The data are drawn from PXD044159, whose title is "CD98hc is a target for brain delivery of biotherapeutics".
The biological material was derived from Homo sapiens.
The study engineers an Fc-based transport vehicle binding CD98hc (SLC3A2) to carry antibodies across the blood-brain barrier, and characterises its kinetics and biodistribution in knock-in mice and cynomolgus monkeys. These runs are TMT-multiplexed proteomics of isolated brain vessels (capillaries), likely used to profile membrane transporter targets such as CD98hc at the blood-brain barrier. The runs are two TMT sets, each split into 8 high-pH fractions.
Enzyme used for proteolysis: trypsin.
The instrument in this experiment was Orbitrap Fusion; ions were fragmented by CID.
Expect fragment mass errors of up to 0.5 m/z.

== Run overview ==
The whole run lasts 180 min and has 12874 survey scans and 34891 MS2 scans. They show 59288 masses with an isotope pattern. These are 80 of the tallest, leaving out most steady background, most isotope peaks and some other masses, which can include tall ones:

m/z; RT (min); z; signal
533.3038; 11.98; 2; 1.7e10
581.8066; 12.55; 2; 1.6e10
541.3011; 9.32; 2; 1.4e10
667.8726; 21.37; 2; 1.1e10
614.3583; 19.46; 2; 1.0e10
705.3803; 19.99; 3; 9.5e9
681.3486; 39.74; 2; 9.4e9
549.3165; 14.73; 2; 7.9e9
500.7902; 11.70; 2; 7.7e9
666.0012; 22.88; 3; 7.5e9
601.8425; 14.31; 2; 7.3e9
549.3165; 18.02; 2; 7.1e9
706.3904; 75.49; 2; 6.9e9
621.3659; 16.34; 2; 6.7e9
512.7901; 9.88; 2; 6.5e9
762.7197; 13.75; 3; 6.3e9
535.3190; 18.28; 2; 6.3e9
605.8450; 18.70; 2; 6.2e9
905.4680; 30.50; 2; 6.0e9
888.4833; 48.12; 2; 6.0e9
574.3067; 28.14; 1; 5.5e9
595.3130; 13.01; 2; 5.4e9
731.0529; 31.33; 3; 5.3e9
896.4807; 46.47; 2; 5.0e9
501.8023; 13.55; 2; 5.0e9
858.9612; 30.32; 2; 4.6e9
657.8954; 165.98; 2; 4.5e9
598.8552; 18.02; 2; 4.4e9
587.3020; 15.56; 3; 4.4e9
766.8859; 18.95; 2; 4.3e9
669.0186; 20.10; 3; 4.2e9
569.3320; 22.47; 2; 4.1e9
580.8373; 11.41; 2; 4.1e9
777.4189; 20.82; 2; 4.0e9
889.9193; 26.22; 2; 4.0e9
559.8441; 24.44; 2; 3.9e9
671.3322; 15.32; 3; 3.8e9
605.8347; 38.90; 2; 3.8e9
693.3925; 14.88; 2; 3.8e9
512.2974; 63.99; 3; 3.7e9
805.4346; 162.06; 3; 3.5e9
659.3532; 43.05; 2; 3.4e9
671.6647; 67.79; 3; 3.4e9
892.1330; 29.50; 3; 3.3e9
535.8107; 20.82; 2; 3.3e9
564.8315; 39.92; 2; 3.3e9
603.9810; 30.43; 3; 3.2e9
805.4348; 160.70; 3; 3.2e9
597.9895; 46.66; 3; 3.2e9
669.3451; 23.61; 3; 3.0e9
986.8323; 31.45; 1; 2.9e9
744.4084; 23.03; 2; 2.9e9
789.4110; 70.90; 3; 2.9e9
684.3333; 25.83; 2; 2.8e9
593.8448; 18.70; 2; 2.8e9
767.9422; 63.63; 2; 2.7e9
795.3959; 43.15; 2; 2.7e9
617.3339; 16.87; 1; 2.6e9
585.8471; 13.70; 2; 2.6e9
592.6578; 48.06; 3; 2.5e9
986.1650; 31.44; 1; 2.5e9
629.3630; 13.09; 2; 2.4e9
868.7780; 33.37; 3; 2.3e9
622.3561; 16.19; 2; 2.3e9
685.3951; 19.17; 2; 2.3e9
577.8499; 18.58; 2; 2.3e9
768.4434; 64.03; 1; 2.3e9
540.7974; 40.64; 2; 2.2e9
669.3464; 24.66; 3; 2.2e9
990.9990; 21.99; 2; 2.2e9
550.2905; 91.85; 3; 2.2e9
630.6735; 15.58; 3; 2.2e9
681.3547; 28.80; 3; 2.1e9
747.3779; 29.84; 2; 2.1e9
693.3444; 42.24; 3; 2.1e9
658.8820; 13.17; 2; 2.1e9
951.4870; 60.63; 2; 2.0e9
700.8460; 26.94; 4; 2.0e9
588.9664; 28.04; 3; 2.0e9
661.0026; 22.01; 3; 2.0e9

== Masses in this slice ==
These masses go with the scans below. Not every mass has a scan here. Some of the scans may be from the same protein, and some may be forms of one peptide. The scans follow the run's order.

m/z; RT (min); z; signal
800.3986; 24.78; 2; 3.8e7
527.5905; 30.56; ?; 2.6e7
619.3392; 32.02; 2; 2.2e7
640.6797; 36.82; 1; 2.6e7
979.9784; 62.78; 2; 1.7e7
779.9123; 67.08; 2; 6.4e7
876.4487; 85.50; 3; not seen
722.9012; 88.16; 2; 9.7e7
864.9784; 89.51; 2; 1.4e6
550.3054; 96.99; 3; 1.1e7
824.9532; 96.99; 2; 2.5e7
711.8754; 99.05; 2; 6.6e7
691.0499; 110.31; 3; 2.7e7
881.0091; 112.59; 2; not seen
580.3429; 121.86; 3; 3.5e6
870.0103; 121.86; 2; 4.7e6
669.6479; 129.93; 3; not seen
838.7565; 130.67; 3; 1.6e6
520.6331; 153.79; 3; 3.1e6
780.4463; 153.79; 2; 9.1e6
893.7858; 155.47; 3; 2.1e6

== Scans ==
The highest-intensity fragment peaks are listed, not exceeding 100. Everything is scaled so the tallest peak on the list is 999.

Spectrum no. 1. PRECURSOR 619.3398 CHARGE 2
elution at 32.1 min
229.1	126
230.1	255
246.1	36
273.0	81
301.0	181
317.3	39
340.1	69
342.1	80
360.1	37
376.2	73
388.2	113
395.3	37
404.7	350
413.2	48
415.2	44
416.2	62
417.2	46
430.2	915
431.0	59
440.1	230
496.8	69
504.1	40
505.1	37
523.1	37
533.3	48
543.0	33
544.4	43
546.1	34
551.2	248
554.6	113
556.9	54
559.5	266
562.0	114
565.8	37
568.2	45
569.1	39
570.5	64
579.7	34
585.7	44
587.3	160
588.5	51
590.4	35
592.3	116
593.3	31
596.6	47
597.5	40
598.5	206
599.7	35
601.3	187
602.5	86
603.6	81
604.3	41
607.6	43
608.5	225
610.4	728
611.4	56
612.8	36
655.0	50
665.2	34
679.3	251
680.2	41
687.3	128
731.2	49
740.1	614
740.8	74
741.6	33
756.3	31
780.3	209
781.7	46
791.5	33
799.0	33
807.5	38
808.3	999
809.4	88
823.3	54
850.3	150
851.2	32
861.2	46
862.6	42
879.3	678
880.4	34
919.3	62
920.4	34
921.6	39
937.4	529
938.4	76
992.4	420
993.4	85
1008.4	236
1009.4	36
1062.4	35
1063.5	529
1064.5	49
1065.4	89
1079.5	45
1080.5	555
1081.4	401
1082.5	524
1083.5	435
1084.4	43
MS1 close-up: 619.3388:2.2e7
Labelled peaks:
246.1: y2 +AR
430.2: y4 +AL
687.3: y6 +QE
850.3: y7 +Y
937.4: y8 +S
301.0: b1 +[TMT6plex]-A
388.2: b2 +S
551.2: b3 +Y
679.3: b4 +Q
808.3: b5 +E
879.3: b6 +A
992.4: b7 +L
1063.5: b8 +A
229.1: y2-NH3
342.1: y3-NH3
919.3: y8-H2O
273.0: a1
360.1: a2
780.3: a5
610.4: prec-H2O(2+)
431.0: y4 M+1
680.2: b4 M+1
809.4: b5 M+1
851.2: y7 M+1
880.4: b6 M+1
938.4: y8 M+1
993.4: b7 M+1
1064.5: b8 M+1
Top candidate: [TMT6plex]-ASYQEALAR (prob. 99%)
Source protein: Glial fibrillary acidic protein (GFAP, P14136)

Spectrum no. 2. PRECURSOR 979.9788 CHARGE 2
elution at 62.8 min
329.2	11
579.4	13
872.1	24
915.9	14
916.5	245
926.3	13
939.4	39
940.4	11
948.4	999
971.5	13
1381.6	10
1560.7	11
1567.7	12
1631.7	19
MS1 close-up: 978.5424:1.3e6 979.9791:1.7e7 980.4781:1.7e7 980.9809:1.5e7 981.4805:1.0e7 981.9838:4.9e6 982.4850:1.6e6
Labelled peaks:
329.2: y3 +PGR
579.4: b3 +[TMT6plex]-SYV
939.4: b7
940.4: b7 M+1
Top candidate: [TMT6plex]-SYVSSGEM[Oxidation]M[Oxidation]VGGLAPGR (prob. 60%)
Source protein: Glial fibrillary acidic protein (GFAP, P14136), if the peptide is right

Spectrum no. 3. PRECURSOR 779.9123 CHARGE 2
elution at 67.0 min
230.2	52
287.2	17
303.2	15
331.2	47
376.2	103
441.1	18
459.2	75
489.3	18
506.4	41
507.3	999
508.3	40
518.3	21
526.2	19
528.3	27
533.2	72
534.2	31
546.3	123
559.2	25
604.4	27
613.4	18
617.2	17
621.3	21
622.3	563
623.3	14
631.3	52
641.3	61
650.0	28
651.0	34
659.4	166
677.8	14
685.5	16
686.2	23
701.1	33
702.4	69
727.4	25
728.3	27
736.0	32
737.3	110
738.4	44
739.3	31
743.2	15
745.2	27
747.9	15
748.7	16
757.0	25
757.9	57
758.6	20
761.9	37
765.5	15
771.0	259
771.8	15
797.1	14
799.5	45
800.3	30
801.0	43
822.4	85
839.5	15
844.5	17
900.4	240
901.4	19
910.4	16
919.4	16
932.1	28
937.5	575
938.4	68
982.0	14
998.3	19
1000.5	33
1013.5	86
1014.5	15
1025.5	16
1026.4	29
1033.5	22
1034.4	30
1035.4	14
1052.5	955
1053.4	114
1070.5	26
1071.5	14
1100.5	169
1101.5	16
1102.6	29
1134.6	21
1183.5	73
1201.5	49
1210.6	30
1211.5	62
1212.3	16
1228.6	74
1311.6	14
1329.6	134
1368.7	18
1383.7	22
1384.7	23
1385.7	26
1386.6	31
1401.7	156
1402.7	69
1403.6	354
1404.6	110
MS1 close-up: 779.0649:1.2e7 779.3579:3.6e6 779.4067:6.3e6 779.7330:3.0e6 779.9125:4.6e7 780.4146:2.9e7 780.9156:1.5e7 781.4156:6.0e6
Labelled peaks:
376.2: y1 +K[TMT6plex]
507.3: y2 +M
622.3: y3 +D
737.3: y4 +D
900.4: y5 +Y
1013.5: y6 +I
1100.5: y7 +S
1228.6: y8 +Q
331.2: b1 +[TMT6plex]-T
459.2: b2 +Q
546.3: b3 +S
659.4: b4 +I
822.4: b5 +Y
937.5: b6 +D
1052.5: b7 +D
1183.5: b8 +M
1210.6: y8-H2O
1211.5: y8-NH3
528.3: b3-H2O
641.3: b4-H2O
1034.4: b7-H2O
518.3: a3
771.0: prec-H2O(2+)
508.3: y2 M+1
623.3: y3 M+1
738.4: y4 M+1
901.4: y5 M+1
938.4: b6 M+1
1014.5: y6 M+1
1053.4: b7 M+1
1101.5: y7 M+1
Top candidate: [TMT6plex]-TQSIYDDMK[TMT6plex] (prob. 99%)
Source protein: Excitatory amino acid transporter 2 (SLC1A2, P43004)

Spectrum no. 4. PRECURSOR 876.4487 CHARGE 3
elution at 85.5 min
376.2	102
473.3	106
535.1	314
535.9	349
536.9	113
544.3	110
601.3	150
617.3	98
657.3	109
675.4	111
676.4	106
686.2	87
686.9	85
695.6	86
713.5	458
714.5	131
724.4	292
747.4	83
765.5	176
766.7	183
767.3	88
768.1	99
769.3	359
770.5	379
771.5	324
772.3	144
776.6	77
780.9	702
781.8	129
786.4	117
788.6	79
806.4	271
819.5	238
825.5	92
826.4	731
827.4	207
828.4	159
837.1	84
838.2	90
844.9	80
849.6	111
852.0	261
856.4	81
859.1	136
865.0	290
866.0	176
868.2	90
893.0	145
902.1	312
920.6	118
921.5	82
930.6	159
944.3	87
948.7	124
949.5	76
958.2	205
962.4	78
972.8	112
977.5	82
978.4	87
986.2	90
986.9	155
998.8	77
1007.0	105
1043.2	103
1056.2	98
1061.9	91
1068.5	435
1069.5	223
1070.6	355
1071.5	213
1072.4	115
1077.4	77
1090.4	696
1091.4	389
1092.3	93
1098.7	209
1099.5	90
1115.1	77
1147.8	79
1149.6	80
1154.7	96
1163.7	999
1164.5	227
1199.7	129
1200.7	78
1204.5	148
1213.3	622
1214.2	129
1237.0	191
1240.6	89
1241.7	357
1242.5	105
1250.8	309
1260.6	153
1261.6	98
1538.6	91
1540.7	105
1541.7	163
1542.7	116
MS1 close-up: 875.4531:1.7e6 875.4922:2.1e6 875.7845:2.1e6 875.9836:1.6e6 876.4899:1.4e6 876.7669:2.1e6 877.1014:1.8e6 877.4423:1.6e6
Labelled peaks:
376.2: y1 +K[TMT6plex]
788.6: y5
948.7: y6 +C[Carbamidomethyl]
1199.7: y8 +NH
657.3: y9(2+) +L
713.5: y10(2+) +L
1540.7: y11 +D
473.3: b2 +[TMT6plex]-EN
601.3: b3 +Q
544.3: b7(2+)
920.6: b13(2+)
1061.9: b16(2+) +AVL
1070.6: b7-NH3
1071.5: b7-NH3 M+1
1200.7: y8 M+1
Top candidate: [TMT6plex]-ENQQ[Deamidated]HYGDLLNHC[Carbamidomethyl]AVLEK[TMT6plex] (prob. 30%); or [TMT6plex]-ENQQHYGDLLN[Deamidated]HC[Carbamidomethyl]AVLEK[TMT6plex] (prob. 30%); or [TMT6plex]-ENQQHYGDLLNHC[Carbamidomethyl]AVLEK[TMT6plex] selected as M+1 (prob. 20%); or [TMT6plex]-EN[Deamidated]QQHYGDLLNHC[Carbamidomethyl]AVLEK[TMT6plex] (prob. 10%)
Source protein: Golgin subfamily B member 1 (GOLGB1, Q14789)

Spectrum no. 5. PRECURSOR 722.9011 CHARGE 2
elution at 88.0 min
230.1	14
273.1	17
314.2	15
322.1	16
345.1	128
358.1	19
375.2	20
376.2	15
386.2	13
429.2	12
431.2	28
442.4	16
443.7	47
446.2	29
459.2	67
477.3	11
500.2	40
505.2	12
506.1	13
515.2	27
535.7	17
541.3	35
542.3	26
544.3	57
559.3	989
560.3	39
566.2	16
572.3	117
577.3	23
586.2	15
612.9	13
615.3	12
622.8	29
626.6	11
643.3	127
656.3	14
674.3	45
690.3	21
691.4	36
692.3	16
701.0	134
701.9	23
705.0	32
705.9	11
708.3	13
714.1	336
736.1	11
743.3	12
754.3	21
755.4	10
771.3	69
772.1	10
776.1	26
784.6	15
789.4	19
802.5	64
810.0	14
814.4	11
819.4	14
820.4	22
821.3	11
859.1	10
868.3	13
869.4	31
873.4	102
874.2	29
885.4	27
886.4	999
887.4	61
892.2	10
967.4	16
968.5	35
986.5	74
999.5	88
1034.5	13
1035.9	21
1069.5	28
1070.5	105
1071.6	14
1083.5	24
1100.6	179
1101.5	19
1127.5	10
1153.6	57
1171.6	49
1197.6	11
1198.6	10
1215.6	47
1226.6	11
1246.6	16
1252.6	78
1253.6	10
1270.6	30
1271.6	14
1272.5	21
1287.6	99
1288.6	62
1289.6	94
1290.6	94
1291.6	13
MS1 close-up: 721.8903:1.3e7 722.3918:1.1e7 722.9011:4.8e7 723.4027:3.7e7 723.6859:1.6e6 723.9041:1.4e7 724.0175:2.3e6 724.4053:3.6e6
Labelled peaks:
446.2: y4
559.3: y5 +L
674.3: y6 +D
802.5: y7 +Q
873.4: y8 +A
986.5: y9 +L
1100.6: y10 +N
345.1: b1 +[TMT6plex]-D
459.2: b2 +N
572.3: b3 +L
643.3: b4 +A
771.3: b5 +Q
886.4: b6 +D
999.5: b7 +L
1070.5: b8 +A
1171.6: b9 +T
1270.6: b10 +V
541.3: y5-H2O
968.5: y9-H2O
1083.5: y10-NH3
754.3: b5-NH3
869.4: b6-NH3
1153.6: b9-H2O
1252.6: b10-H2O
431.2: a2
544.3: a3
714.1: prec-H2O(2+)
560.3: y5 M+1
755.4: b5-NH3 M+1
772.1: b5 M+1
874.2: y8 M+1
887.4: b6 M+1
1071.6: b8 M+1
1101.5: y10 M+1
1271.6: b10 M+1
Top candidate: [TMT6plex]-DNLAQDLATVR (prob. 99%)
Source protein: Glial fibrillary acidic protein (GFAP, P14136)

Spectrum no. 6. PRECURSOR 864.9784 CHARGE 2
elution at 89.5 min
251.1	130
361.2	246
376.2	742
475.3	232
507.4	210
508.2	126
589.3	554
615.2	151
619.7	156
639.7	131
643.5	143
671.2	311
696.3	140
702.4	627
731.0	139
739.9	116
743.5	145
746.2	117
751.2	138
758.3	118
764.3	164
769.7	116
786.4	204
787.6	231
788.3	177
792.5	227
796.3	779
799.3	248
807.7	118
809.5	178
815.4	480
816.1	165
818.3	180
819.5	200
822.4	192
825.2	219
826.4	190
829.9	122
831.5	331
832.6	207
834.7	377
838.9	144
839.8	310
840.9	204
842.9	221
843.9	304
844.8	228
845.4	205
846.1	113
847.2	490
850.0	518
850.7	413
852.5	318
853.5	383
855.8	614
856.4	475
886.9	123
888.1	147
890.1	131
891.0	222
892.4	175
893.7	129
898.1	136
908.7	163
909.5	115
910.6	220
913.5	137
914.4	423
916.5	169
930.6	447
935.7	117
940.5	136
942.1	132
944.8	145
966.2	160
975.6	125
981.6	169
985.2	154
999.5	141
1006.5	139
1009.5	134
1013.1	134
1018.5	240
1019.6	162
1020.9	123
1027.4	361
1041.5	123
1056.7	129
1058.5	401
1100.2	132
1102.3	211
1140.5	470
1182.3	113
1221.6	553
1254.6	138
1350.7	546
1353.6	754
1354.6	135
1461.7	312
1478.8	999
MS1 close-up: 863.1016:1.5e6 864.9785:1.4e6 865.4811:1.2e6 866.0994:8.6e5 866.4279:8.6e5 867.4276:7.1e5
Labelled peaks:
376.2: y1 +K[TMT6plex]
475.3: y2 +V
589.3: y3 +N
702.4: y4 +L
815.4: y5 +L
930.6: y6 +D
1058.5: y7 +Q
1221.6: y8 +Y
1350.7: y9 +E
1478.8: y10 +Q
739.9: y10(2+)
796.3: y11(2+) +L
251.1: b2 +HL
508.2: b4 +QE
671.2: b5 +Y
799.3: b6 +Q
914.4: b7 +D
1027.4: b8 +L
1140.5: b9 +L
1254.6: b10 +N
1353.6: b11 +V
913.5: y6-NH3
1041.5: y7-NH3
361.2: b3-H2O
1009.5: b8-H2O
855.8: prec-H2O(2+)
1354.6: b11 M+1
Top candidate: HLQEYQDLLNVK[TMT6plex] (prob. 99%)
Source protein: Glial fibrillary acidic protein (GFAP, P14136)

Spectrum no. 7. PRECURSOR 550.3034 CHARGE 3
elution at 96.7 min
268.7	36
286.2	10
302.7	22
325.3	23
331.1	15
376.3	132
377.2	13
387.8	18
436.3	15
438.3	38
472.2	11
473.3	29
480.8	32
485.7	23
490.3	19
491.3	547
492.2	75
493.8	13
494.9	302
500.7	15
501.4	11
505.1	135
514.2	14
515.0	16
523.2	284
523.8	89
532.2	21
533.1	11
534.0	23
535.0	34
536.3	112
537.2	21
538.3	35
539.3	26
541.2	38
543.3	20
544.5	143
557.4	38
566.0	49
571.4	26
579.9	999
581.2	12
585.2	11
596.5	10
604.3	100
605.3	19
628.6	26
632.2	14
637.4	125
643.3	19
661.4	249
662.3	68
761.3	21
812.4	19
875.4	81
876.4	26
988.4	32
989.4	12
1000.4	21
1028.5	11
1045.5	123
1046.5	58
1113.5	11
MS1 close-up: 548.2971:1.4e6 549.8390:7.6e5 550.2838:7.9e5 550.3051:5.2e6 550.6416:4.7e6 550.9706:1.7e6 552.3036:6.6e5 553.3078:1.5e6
Labelled peaks:
376.3: y1 +K[TMT6plex]
491.3: y2 +D
604.3: y3 +I
302.7: y3(2+)
661.4: y4 +G
761.3: b4
875.4: b5 +N
438.3: b5(2+)
988.4: b6 +L
494.9: b6(2+)
1045.5: b7 +G
523.2: b7(2+)
579.9: b8(2+) +I
637.4: b9(2+) +D
473.3: y2-H2O
485.7: b6-H2O(2+)
544.5: prec-H2O(3+)
377.2: y1 M+1
492.2: y2 M+1
605.3: y3 M+1
662.3: y4 M+1
876.4: b5 M+1
989.4: b6 M+1
1046.5: b7 M+1
Top candidate: [TMT6plex]-C[Carbamidomethyl]LEENLGIDK[TMT6plex] (prob. 99%)
Source protein: Excitatory amino acid transporter 2 (SLC1A2, P43004)

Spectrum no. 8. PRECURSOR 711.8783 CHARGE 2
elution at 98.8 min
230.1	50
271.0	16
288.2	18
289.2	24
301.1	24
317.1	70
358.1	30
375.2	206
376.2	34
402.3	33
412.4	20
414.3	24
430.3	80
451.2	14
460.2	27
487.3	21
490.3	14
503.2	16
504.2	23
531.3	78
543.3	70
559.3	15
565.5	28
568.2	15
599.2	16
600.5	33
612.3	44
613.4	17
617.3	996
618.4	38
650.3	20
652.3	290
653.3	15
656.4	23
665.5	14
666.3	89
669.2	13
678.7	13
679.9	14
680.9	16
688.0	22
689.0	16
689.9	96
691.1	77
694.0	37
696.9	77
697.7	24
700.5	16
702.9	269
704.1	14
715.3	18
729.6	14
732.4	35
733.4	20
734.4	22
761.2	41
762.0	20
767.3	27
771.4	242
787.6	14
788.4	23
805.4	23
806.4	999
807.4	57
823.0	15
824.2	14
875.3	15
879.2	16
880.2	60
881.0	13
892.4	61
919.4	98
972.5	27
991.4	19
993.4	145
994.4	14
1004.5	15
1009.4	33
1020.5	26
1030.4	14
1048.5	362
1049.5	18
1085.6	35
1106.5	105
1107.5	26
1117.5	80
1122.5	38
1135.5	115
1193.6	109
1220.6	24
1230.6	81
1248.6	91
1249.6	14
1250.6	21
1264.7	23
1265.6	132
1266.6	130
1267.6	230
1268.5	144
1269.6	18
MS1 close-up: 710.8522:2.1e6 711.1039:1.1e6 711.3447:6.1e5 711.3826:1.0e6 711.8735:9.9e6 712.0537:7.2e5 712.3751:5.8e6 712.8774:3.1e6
Labelled peaks:
375.2: y3 +SLR
504.2: y4 +E
617.3: y5 +L
732.4: y6 +D
892.4: y7 +C[Carbamidomethyl]
993.4: y8 +T
1106.5: y9 +L
317.1: b1 +[TMT6plex]-S
430.3: b2 +L
531.3: b3 +T
806.4: b5 +C[Carbamidomethyl]D
919.4: b6 +L
1048.5: b7 +E
1135.5: b8 +S
1248.6: b9 +L
487.3: y4-NH3
788.4: b5-H2O
1117.5: b8-H2O
1230.6: b9-H2O
289.2: a1
402.3: a2
1020.5: a7
1220.6: a9
702.9: prec-H2O(2+)
376.2: y3 M+1
618.4: y5 M+1
733.4: y6 M+1
807.4: b5 M+1
994.4: y8 M+1
1049.5: b7 M+1
1249.6: b9 M+1
Top candidate: [TMT6plex]-SLTC[Carbamidomethyl]DLESLR (prob. 99%)
Source protein: Glial fibrillary acidic protein (GFAP, P14136)

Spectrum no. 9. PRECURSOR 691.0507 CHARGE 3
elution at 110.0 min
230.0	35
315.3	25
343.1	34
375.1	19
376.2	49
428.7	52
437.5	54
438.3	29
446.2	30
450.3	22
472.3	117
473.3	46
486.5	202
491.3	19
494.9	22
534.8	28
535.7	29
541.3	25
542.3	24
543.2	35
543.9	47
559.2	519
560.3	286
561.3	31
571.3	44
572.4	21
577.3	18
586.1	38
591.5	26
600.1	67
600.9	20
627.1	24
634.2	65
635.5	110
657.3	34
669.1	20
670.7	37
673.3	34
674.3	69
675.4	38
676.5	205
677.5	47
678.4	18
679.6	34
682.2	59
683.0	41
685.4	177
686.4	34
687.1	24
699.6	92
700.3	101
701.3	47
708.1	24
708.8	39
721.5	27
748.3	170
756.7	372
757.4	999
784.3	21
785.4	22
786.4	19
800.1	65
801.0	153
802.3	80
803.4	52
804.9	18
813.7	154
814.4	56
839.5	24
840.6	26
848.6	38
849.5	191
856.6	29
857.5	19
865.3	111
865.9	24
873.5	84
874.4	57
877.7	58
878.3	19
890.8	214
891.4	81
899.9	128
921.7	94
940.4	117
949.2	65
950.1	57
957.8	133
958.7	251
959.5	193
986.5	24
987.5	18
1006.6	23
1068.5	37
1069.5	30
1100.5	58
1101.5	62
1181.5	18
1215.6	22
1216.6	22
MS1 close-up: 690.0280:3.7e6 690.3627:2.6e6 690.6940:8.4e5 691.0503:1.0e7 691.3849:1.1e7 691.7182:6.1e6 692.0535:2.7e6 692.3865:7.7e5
Compared with scan 5, the neutral mass is about 626.34 Da heavier. Recurring here: scan 5's y4, y5, y6, y7, y8, y9 and y10.
Labelled peaks:
446.2: y4
559.2: y5 +L
674.3: y6 +D
802.3: y7 +Q
873.5: y8 +A
986.5: y9 +L
1100.5: y10 +N
1215.6: y11 +D
865.3: y15(2+)
343.1: b1 +[TMT6plex]-L
472.3: b2 +E
571.3: b3 +V
700.3: b4 +E
486.5: b6(2+) +RD
635.5: b9(2+) +NLA
699.6: b10(2+) +Q
756.7: b11(2+) +D
813.7: b12(2+) +L
849.5: b13(2+) +A
899.9: b14(2+) +T
1068.5: b7-NH3
315.3: a1
748.3: b11-NH3(2+) or b11-H2O(2+)
940.4: b15-H2O(2+) or b15-NH3(2+)
685.4: prec-H2O(3+)
473.3: b2 M+1
572.4: b3 M+1
675.4: y6 M+1
701.3: b4 M+1
803.4: y7 M+1
874.4: y8 M+1
987.5: y9 M+1
1069.5: b7-NH3 M+1
Top candidate: [TMT6plex]-LEVERDNLAQDLATVR (prob. 99%)
Source protein: Glial fibrillary acidic protein (GFAP, P14136)

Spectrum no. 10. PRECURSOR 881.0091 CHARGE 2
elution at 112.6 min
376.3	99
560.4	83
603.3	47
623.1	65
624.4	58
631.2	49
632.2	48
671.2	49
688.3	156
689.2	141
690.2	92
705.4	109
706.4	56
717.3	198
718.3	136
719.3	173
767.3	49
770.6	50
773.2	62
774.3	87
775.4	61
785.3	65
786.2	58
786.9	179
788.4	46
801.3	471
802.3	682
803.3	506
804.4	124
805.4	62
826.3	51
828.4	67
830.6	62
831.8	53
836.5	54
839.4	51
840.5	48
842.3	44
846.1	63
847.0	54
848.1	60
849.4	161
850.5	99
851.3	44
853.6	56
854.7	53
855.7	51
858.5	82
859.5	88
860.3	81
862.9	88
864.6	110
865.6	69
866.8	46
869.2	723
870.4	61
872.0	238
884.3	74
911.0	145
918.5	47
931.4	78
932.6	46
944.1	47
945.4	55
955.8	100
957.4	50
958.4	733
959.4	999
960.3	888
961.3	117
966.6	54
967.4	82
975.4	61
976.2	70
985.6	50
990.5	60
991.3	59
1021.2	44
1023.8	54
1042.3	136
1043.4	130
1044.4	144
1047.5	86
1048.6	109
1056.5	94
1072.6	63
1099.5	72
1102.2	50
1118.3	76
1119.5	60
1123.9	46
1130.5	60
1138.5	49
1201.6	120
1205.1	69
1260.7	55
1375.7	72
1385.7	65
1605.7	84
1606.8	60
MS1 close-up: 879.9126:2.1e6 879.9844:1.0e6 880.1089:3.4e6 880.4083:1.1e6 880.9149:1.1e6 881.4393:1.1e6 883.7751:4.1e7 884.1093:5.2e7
Labelled peaks:
376.3: y1 +K[TMT6plex]
560.4: y3 +AL
802.3: y5 +LE
1260.7: y9
1375.7: y10 +D
688.3: y10(2+)
959.4: b6
1072.6: b7 +L
1201.6: b8 +E
1385.7: b10 +AL
1130.5: y8-NH3
872.0: prec-H2O(2+)
Top candidate: [TMT6plex]-RDLSEELEALK[TMT6plex] (prob. 90%)
Source protein: Myosin-10 (MYH10, P35580)

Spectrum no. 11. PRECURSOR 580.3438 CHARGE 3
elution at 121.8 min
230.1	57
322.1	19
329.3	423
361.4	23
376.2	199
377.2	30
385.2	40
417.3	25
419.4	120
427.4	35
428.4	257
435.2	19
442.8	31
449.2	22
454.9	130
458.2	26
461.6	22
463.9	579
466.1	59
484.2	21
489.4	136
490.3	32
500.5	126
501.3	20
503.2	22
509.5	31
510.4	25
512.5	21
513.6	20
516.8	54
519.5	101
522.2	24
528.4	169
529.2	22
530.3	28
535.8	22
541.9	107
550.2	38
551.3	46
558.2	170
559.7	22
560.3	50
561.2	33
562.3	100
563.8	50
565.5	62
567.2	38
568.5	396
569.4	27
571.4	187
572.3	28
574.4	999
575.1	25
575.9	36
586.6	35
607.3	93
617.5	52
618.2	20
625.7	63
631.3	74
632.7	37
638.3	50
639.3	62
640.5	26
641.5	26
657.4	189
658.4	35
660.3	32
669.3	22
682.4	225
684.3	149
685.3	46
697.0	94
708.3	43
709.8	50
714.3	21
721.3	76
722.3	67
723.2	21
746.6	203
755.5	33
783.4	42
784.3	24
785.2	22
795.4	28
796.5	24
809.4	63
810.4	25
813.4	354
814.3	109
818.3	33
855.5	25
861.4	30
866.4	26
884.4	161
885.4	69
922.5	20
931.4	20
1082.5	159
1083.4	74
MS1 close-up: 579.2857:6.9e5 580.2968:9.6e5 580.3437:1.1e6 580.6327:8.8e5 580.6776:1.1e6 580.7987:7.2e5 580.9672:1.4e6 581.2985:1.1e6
Labelled peaks:
376.2: y1 +K[TMT6plex]
489.4: y2 +L
560.3: y3 +A
657.4: y4 +P
855.5: y6 +PT
428.4: y6(2+)
463.9: y7(2+) +A
528.4: y8(2+) +E
755.5: y12(2+)
230.1: b2 +TQ
458.2: b4 +VE
571.4: b5 +L
684.3: b6 +L
813.4: b7 +E
884.4: b8 +A
1082.5: b10 +PT
541.9: b10(2+)
682.4: b13(2+) +PAL
454.9: y7-H2O(2+)
519.5: y8-H2O(2+)
697.0: y11-H2O(2+)
746.6: y12-H2O(2+)
329.3: b3 or y4(2+)
574.4: prec-H2O(3+)
377.2: y1 M+1
490.3: y2 M+1
572.3: b5 M+1
658.4: y4 M+1
685.3: b6 M+1
814.3: b7 M+1
885.4: b8 M+1
1083.4: b10 M+1
Top candidate: TQVELLEAPTPALK[TMT6plex] (prob. 99%)
Source protein: Glycogen [starch] synthase, muscle (GYS1, P13807)

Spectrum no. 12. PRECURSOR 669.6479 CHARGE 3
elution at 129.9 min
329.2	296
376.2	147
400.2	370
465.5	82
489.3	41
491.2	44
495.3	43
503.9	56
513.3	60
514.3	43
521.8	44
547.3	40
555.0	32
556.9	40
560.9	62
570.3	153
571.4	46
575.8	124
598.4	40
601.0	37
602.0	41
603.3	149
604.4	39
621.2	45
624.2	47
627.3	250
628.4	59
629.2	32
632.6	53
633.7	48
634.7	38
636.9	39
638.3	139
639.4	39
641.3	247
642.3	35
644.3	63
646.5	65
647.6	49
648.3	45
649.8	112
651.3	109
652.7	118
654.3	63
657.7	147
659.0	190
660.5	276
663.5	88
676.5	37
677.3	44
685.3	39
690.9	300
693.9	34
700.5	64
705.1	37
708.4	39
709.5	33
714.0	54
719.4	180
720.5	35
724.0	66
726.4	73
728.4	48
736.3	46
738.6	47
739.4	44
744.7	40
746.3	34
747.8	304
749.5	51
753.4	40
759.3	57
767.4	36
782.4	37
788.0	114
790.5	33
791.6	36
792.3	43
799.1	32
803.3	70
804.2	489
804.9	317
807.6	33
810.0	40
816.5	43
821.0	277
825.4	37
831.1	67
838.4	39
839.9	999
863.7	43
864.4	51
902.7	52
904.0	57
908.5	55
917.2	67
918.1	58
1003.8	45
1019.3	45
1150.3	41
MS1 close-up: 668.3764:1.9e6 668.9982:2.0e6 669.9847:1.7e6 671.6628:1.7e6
Labelled peaks:
329.2: y3 +PGR
400.2: y4 +A
513.3: y5 +L
570.3: y6 +G
627.3: y7 +G
726.4: y8 +V
746.3: b4
1019.3: b7 +SGE
575.8: b8(2+) +M
690.9: b10(2+) +MV
719.4: b11(2+) +G
747.8: b12(2+) +G
804.2: b13(2+) +L
839.9: b14(2+) +A
641.3: b9(2+) or b3-H2O
663.5: prec-H2O(3+)
571.4: y6 M+1
628.4: y7 M+1
Top candidate: [TMT6plex]-SY[Phospho]VSSGEMMVGGLAPGR (prob. 65%); or [TMT6plex]-S[Phospho]YVSSGEMMVGGLAPGR (prob. 20%); or [TMT6plex]-SYVS[Phospho]SGEMMVGGLAPGR (prob. 5%)
The doubt is over which residue is modified.
Source protein: Glial fibrillary acidic protein (GFAP, P14136)

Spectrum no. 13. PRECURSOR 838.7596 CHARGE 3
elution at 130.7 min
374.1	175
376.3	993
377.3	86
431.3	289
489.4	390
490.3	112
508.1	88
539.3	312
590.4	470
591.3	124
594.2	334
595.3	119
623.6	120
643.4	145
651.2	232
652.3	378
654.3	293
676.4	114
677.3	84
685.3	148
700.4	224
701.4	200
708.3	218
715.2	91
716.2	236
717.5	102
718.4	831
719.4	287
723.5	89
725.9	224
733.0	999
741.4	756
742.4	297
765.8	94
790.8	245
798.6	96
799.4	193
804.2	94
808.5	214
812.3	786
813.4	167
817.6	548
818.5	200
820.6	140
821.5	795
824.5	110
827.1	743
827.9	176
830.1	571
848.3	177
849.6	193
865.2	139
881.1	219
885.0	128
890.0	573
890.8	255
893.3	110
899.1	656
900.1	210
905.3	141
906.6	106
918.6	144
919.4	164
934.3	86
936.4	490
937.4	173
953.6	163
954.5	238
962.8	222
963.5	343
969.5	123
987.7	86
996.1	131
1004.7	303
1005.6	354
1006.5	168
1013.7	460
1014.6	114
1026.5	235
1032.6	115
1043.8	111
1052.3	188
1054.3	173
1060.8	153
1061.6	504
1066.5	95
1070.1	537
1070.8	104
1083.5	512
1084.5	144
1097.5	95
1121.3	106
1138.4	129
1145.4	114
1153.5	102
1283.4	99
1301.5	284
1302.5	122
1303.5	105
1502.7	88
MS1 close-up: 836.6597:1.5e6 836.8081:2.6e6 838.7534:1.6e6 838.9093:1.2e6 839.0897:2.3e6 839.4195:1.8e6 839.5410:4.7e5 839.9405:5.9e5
Labelled peaks:
376.3: y1 +K[TMT6plex]
489.4: y2 +L
590.4: y3 +T
718.4: y4 +Q
817.6: y5 +V
918.6: y6 +T
1032.6: y7 +N
652.3: y10(2+) +SAL
1153.5: y19(2+)
685.3: b13(2+)
849.6: b16(2+) +LNT
899.1: b17(2+) +V
1013.7: b19(2+) +QT
1070.1: b20(2+) +L
700.4: y4-H2O
676.4: b13-H2O(2+)
733.0: b14-H2O(2+)
890.0: b17-H2O(2+)
377.3: y1 M+1
490.3: y2 M+1
591.3: y3 M+1
719.4: y4 M+1
818.5: y5 M+1
Top candidate: AHEAC[Carbamidomethyl]GPMEIDSALNTVQTLK[TMT6plex] (prob. 99%)
Source protein: Talin-2 (TLN2, Q9Y4G6)

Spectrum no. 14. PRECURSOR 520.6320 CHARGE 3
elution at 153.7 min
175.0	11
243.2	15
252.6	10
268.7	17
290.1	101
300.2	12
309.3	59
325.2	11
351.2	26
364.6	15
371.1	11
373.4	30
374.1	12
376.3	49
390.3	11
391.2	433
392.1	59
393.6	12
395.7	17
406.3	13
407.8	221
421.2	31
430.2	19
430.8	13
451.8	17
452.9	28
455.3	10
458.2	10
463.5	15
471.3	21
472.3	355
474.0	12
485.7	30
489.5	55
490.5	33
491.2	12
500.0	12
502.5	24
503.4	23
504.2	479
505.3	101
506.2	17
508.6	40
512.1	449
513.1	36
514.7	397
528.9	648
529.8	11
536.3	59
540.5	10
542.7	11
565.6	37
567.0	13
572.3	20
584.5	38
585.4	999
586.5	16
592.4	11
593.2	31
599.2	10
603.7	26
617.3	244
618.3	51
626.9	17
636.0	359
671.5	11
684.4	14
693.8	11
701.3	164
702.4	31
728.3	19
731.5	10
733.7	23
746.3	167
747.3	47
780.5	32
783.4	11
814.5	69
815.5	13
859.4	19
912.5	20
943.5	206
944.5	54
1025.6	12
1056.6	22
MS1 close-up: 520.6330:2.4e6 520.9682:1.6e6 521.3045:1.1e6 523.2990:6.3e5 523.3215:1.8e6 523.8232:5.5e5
Labelled peaks:
290.1: y2 +DR
391.2: y3 +T
504.2: y4 +L
617.3: y5 +I
309.3: y5(2+)
746.3: y6 +E
572.3: b3 +[TMT6plex]-LTQ
701.3: b4 +E
814.5: b5 +L
407.8: b5(2+)
943.5: b6 +E
472.3: b6(2+)
1056.6: b7 +I
528.9: b7(2+)
585.4: b8(2+) +L
636.0: b9(2+) +T
421.2: y7-H2O(2+)
485.7: y8-H2O(2+)
514.7: prec-H2O(3+)
392.1: y3 M+1
505.3: y4 M+1
618.3: y5 M+1
702.4: b4 M+1
747.3: y6 M+1
815.5: b5 M+1
944.5: b6 M+1
Top candidate: [TMT6plex]-LTQELEILTDR (prob. 99%)
Source protein: Guanylate cyclase soluble subunit beta-1 (GUCY1B1, Q02153)

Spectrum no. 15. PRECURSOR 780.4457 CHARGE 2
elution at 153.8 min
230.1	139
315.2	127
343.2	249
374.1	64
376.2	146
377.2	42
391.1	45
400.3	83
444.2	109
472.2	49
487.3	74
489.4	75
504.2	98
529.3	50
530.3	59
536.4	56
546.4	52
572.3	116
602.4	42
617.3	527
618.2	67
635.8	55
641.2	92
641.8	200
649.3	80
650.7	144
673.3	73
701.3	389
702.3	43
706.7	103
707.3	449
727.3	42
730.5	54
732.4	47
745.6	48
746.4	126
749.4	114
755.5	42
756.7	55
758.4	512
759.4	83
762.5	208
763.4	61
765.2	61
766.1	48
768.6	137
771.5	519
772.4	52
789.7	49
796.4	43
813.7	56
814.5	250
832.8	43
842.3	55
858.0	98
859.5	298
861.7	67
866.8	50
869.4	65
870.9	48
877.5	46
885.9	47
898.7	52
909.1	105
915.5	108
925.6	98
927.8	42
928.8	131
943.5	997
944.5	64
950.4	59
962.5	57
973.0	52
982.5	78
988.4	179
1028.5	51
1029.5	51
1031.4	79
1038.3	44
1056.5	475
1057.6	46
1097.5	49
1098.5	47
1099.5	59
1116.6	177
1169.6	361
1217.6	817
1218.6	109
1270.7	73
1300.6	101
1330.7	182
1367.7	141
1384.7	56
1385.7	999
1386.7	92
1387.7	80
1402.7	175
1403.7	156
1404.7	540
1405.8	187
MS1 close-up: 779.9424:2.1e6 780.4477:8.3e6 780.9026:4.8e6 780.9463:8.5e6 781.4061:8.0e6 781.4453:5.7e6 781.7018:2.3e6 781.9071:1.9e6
The same neutral mass as scan 14, in a different charge state and at about the same time. The peaks in common include scan 14's b4, b5, b6, b7, y3, y4, y5 and y6.
Labelled peaks:
391.1: y3 +TDR
504.2: y4 +L
617.3: y5 +I
746.4: y6 +E
859.5: y7 +L
988.4: y8 +E
1116.6: y9 +Q
1217.6: y10 +T
343.2: b1 +[TMT6plex]-L
444.2: b2 +T
572.3: b3 +Q
701.3: b4 +E
814.5: b5 +L
943.5: b6 +E
1056.5: b7 +I
1169.6: b8 +L
1270.7: b9 +T
1385.7: b10 +D
374.1: y3-NH3
487.3: y4-NH3
1099.5: y9-NH3
796.4: b5-H2O
1367.7: b10-H2O
315.2: a1
673.3: a4
915.5: a6
771.5: prec-H2O(2+)
618.2: y5 M+1
702.3: b4 M+1
944.5: b6 M+1
1057.6: b7 M+1
1218.6: y10 M+1
1386.7: b10 M+1
Top candidate: [TMT6plex]-LTQELEILTDR (prob. 99%)
Source protein: Guanylate cyclase soluble subunit beta-1 (GUCY1B1, Q02153)

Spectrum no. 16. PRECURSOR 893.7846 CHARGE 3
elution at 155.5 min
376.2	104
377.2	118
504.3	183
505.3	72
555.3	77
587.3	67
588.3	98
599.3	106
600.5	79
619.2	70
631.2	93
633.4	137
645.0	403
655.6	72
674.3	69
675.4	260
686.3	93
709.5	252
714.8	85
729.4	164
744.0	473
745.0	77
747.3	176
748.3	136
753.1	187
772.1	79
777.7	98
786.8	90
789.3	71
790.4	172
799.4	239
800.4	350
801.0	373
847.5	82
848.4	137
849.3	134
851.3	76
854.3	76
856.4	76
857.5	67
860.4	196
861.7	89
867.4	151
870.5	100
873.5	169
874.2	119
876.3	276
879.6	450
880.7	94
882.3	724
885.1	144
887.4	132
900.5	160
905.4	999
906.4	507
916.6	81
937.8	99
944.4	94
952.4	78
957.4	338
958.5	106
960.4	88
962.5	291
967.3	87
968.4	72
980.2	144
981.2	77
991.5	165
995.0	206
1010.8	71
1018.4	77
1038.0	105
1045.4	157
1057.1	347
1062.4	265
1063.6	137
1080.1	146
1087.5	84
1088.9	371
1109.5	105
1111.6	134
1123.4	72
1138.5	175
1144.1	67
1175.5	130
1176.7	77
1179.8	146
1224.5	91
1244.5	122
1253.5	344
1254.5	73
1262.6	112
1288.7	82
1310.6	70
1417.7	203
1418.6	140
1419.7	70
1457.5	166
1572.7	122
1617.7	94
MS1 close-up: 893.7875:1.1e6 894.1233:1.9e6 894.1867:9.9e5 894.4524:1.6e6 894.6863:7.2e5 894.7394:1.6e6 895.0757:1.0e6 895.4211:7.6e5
Labelled peaks:
504.3: y4
633.4: y5 +E
747.3: y6 +N
848.4: y7 +T
905.4: y8 +G
1062.4: y9 +R[Deamidated]
1262.6: y11 +SL
599.3: b3 +[TMT6plex]-QLQ
686.3: b4 +S
799.4: b5 +L
900.5: b6 +T
1288.7: b9 +C[Carbamidomethyl]DL
645.0: b9(2+)
1417.7: b10 +E
709.5: b10(2+)
1617.7: b12 +SL
916.6: b14(2+) +R[Deamidated]G
967.3: b15(2+) +T
1088.9: b17(2+) +NE
1253.5: b20(2+) +SLE
887.4: y8-H2O
1045.4: y9-NH3
800.4: b12-H2O(2+)
744.0: b11-H2O(2+) or y13-H2O(2+)
753.1: y13(2+) or b11(2+)
1175.5: y10 or b8
505.3: y4 M+1
906.4: y8 M+1
1063.6: y9 M+1
1418.6: b10 M+1
Top candidate: [TMT6plex]-QLQSLTC[Carbamidomethyl]DLESLR[Deamidated]GTNESLER (prob. 85%)
Source protein: Glial fibrillary acidic protein (GFAP, P14136)

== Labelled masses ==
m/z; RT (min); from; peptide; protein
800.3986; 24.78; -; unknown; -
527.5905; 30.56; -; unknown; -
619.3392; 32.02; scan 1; [TMT6plex]-ASYQEALAR; GFAP
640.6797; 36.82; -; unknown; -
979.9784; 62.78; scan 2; [TMT6plex]-SYVSSGEM[Oxidation]M[Oxidation]VGGLAPGR (uncertain); GFAP, if the peptide is right
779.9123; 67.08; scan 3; [TMT6plex]-TQSIYDDMK[TMT6plex]; SLC1A2
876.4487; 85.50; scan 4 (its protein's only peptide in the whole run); [TMT6plex]-ENQQ[Deamidated]HYGDLLNHC[Carbamidomethyl]AVLEK[TMT6plex] (modification uncertain); GOLGB1 (rests on one peptide)
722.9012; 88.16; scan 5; [TMT6plex]-DNLAQDLATVR; GFAP
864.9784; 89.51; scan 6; HLQEYQDLLNVK[TMT6plex]; GFAP
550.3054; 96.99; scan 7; [TMT6plex]-C[Carbamidomethyl]LEENLGIDK[TMT6plex]; SLC1A2
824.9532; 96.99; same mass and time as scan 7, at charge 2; [TMT6plex]-C[Carbamidomethyl]LEENLGIDK[TMT6plex]; SLC1A2
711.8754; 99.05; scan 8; [TMT6plex]-SLTC[Carbamidomethyl]DLESLR; GFAP
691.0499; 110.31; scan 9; [TMT6plex]-LEVERDNLAQDLATVR; GFAP
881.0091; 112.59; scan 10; [TMT6plex]-RDLSEELEALK[TMT6plex]; MYH10
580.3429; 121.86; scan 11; TQVELLEAPTPALK[TMT6plex]; GYS1
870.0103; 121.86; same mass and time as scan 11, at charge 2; TQVELLEAPTPALK[TMT6plex]; GYS1
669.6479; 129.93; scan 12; [TMT6plex]-SY[Phospho]VSSGEMMVGGLAPGR (site uncertain); GFAP
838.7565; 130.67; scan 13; AHEAC[Carbamidomethyl]GPMEIDSALNTVQTLK[TMT6plex]; TLN2
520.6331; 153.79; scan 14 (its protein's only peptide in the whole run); [TMT6plex]-LTQELEILTDR; GUCY1B1 (rests on one peptide)
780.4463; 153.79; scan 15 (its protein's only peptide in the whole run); [TMT6plex]-LTQELEILTDR; GUCY1B1 (rests on one peptide)
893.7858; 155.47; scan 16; [TMT6plex]-QLQSLTC[Carbamidomethyl]DLESLR[Deamidated]GTNESLER; GFAP

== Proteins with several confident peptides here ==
- Scans 1, 5, 6, 8, 9, 12 and 16: 7 peptides of Glial fibrillary acidic protein (GFAP, P14136). These scans cover residues 13-29, 137-152, 288-308, 322-330 and 345-356 of its 432 residues. Scan 2 may belong here too.
- Scans 3 and 7: 2 peptides of Excitatory amino acid transporter 2 (SLC1A2, P43004). These scans cover residues 374-383 and 519-527 of its 574 residues.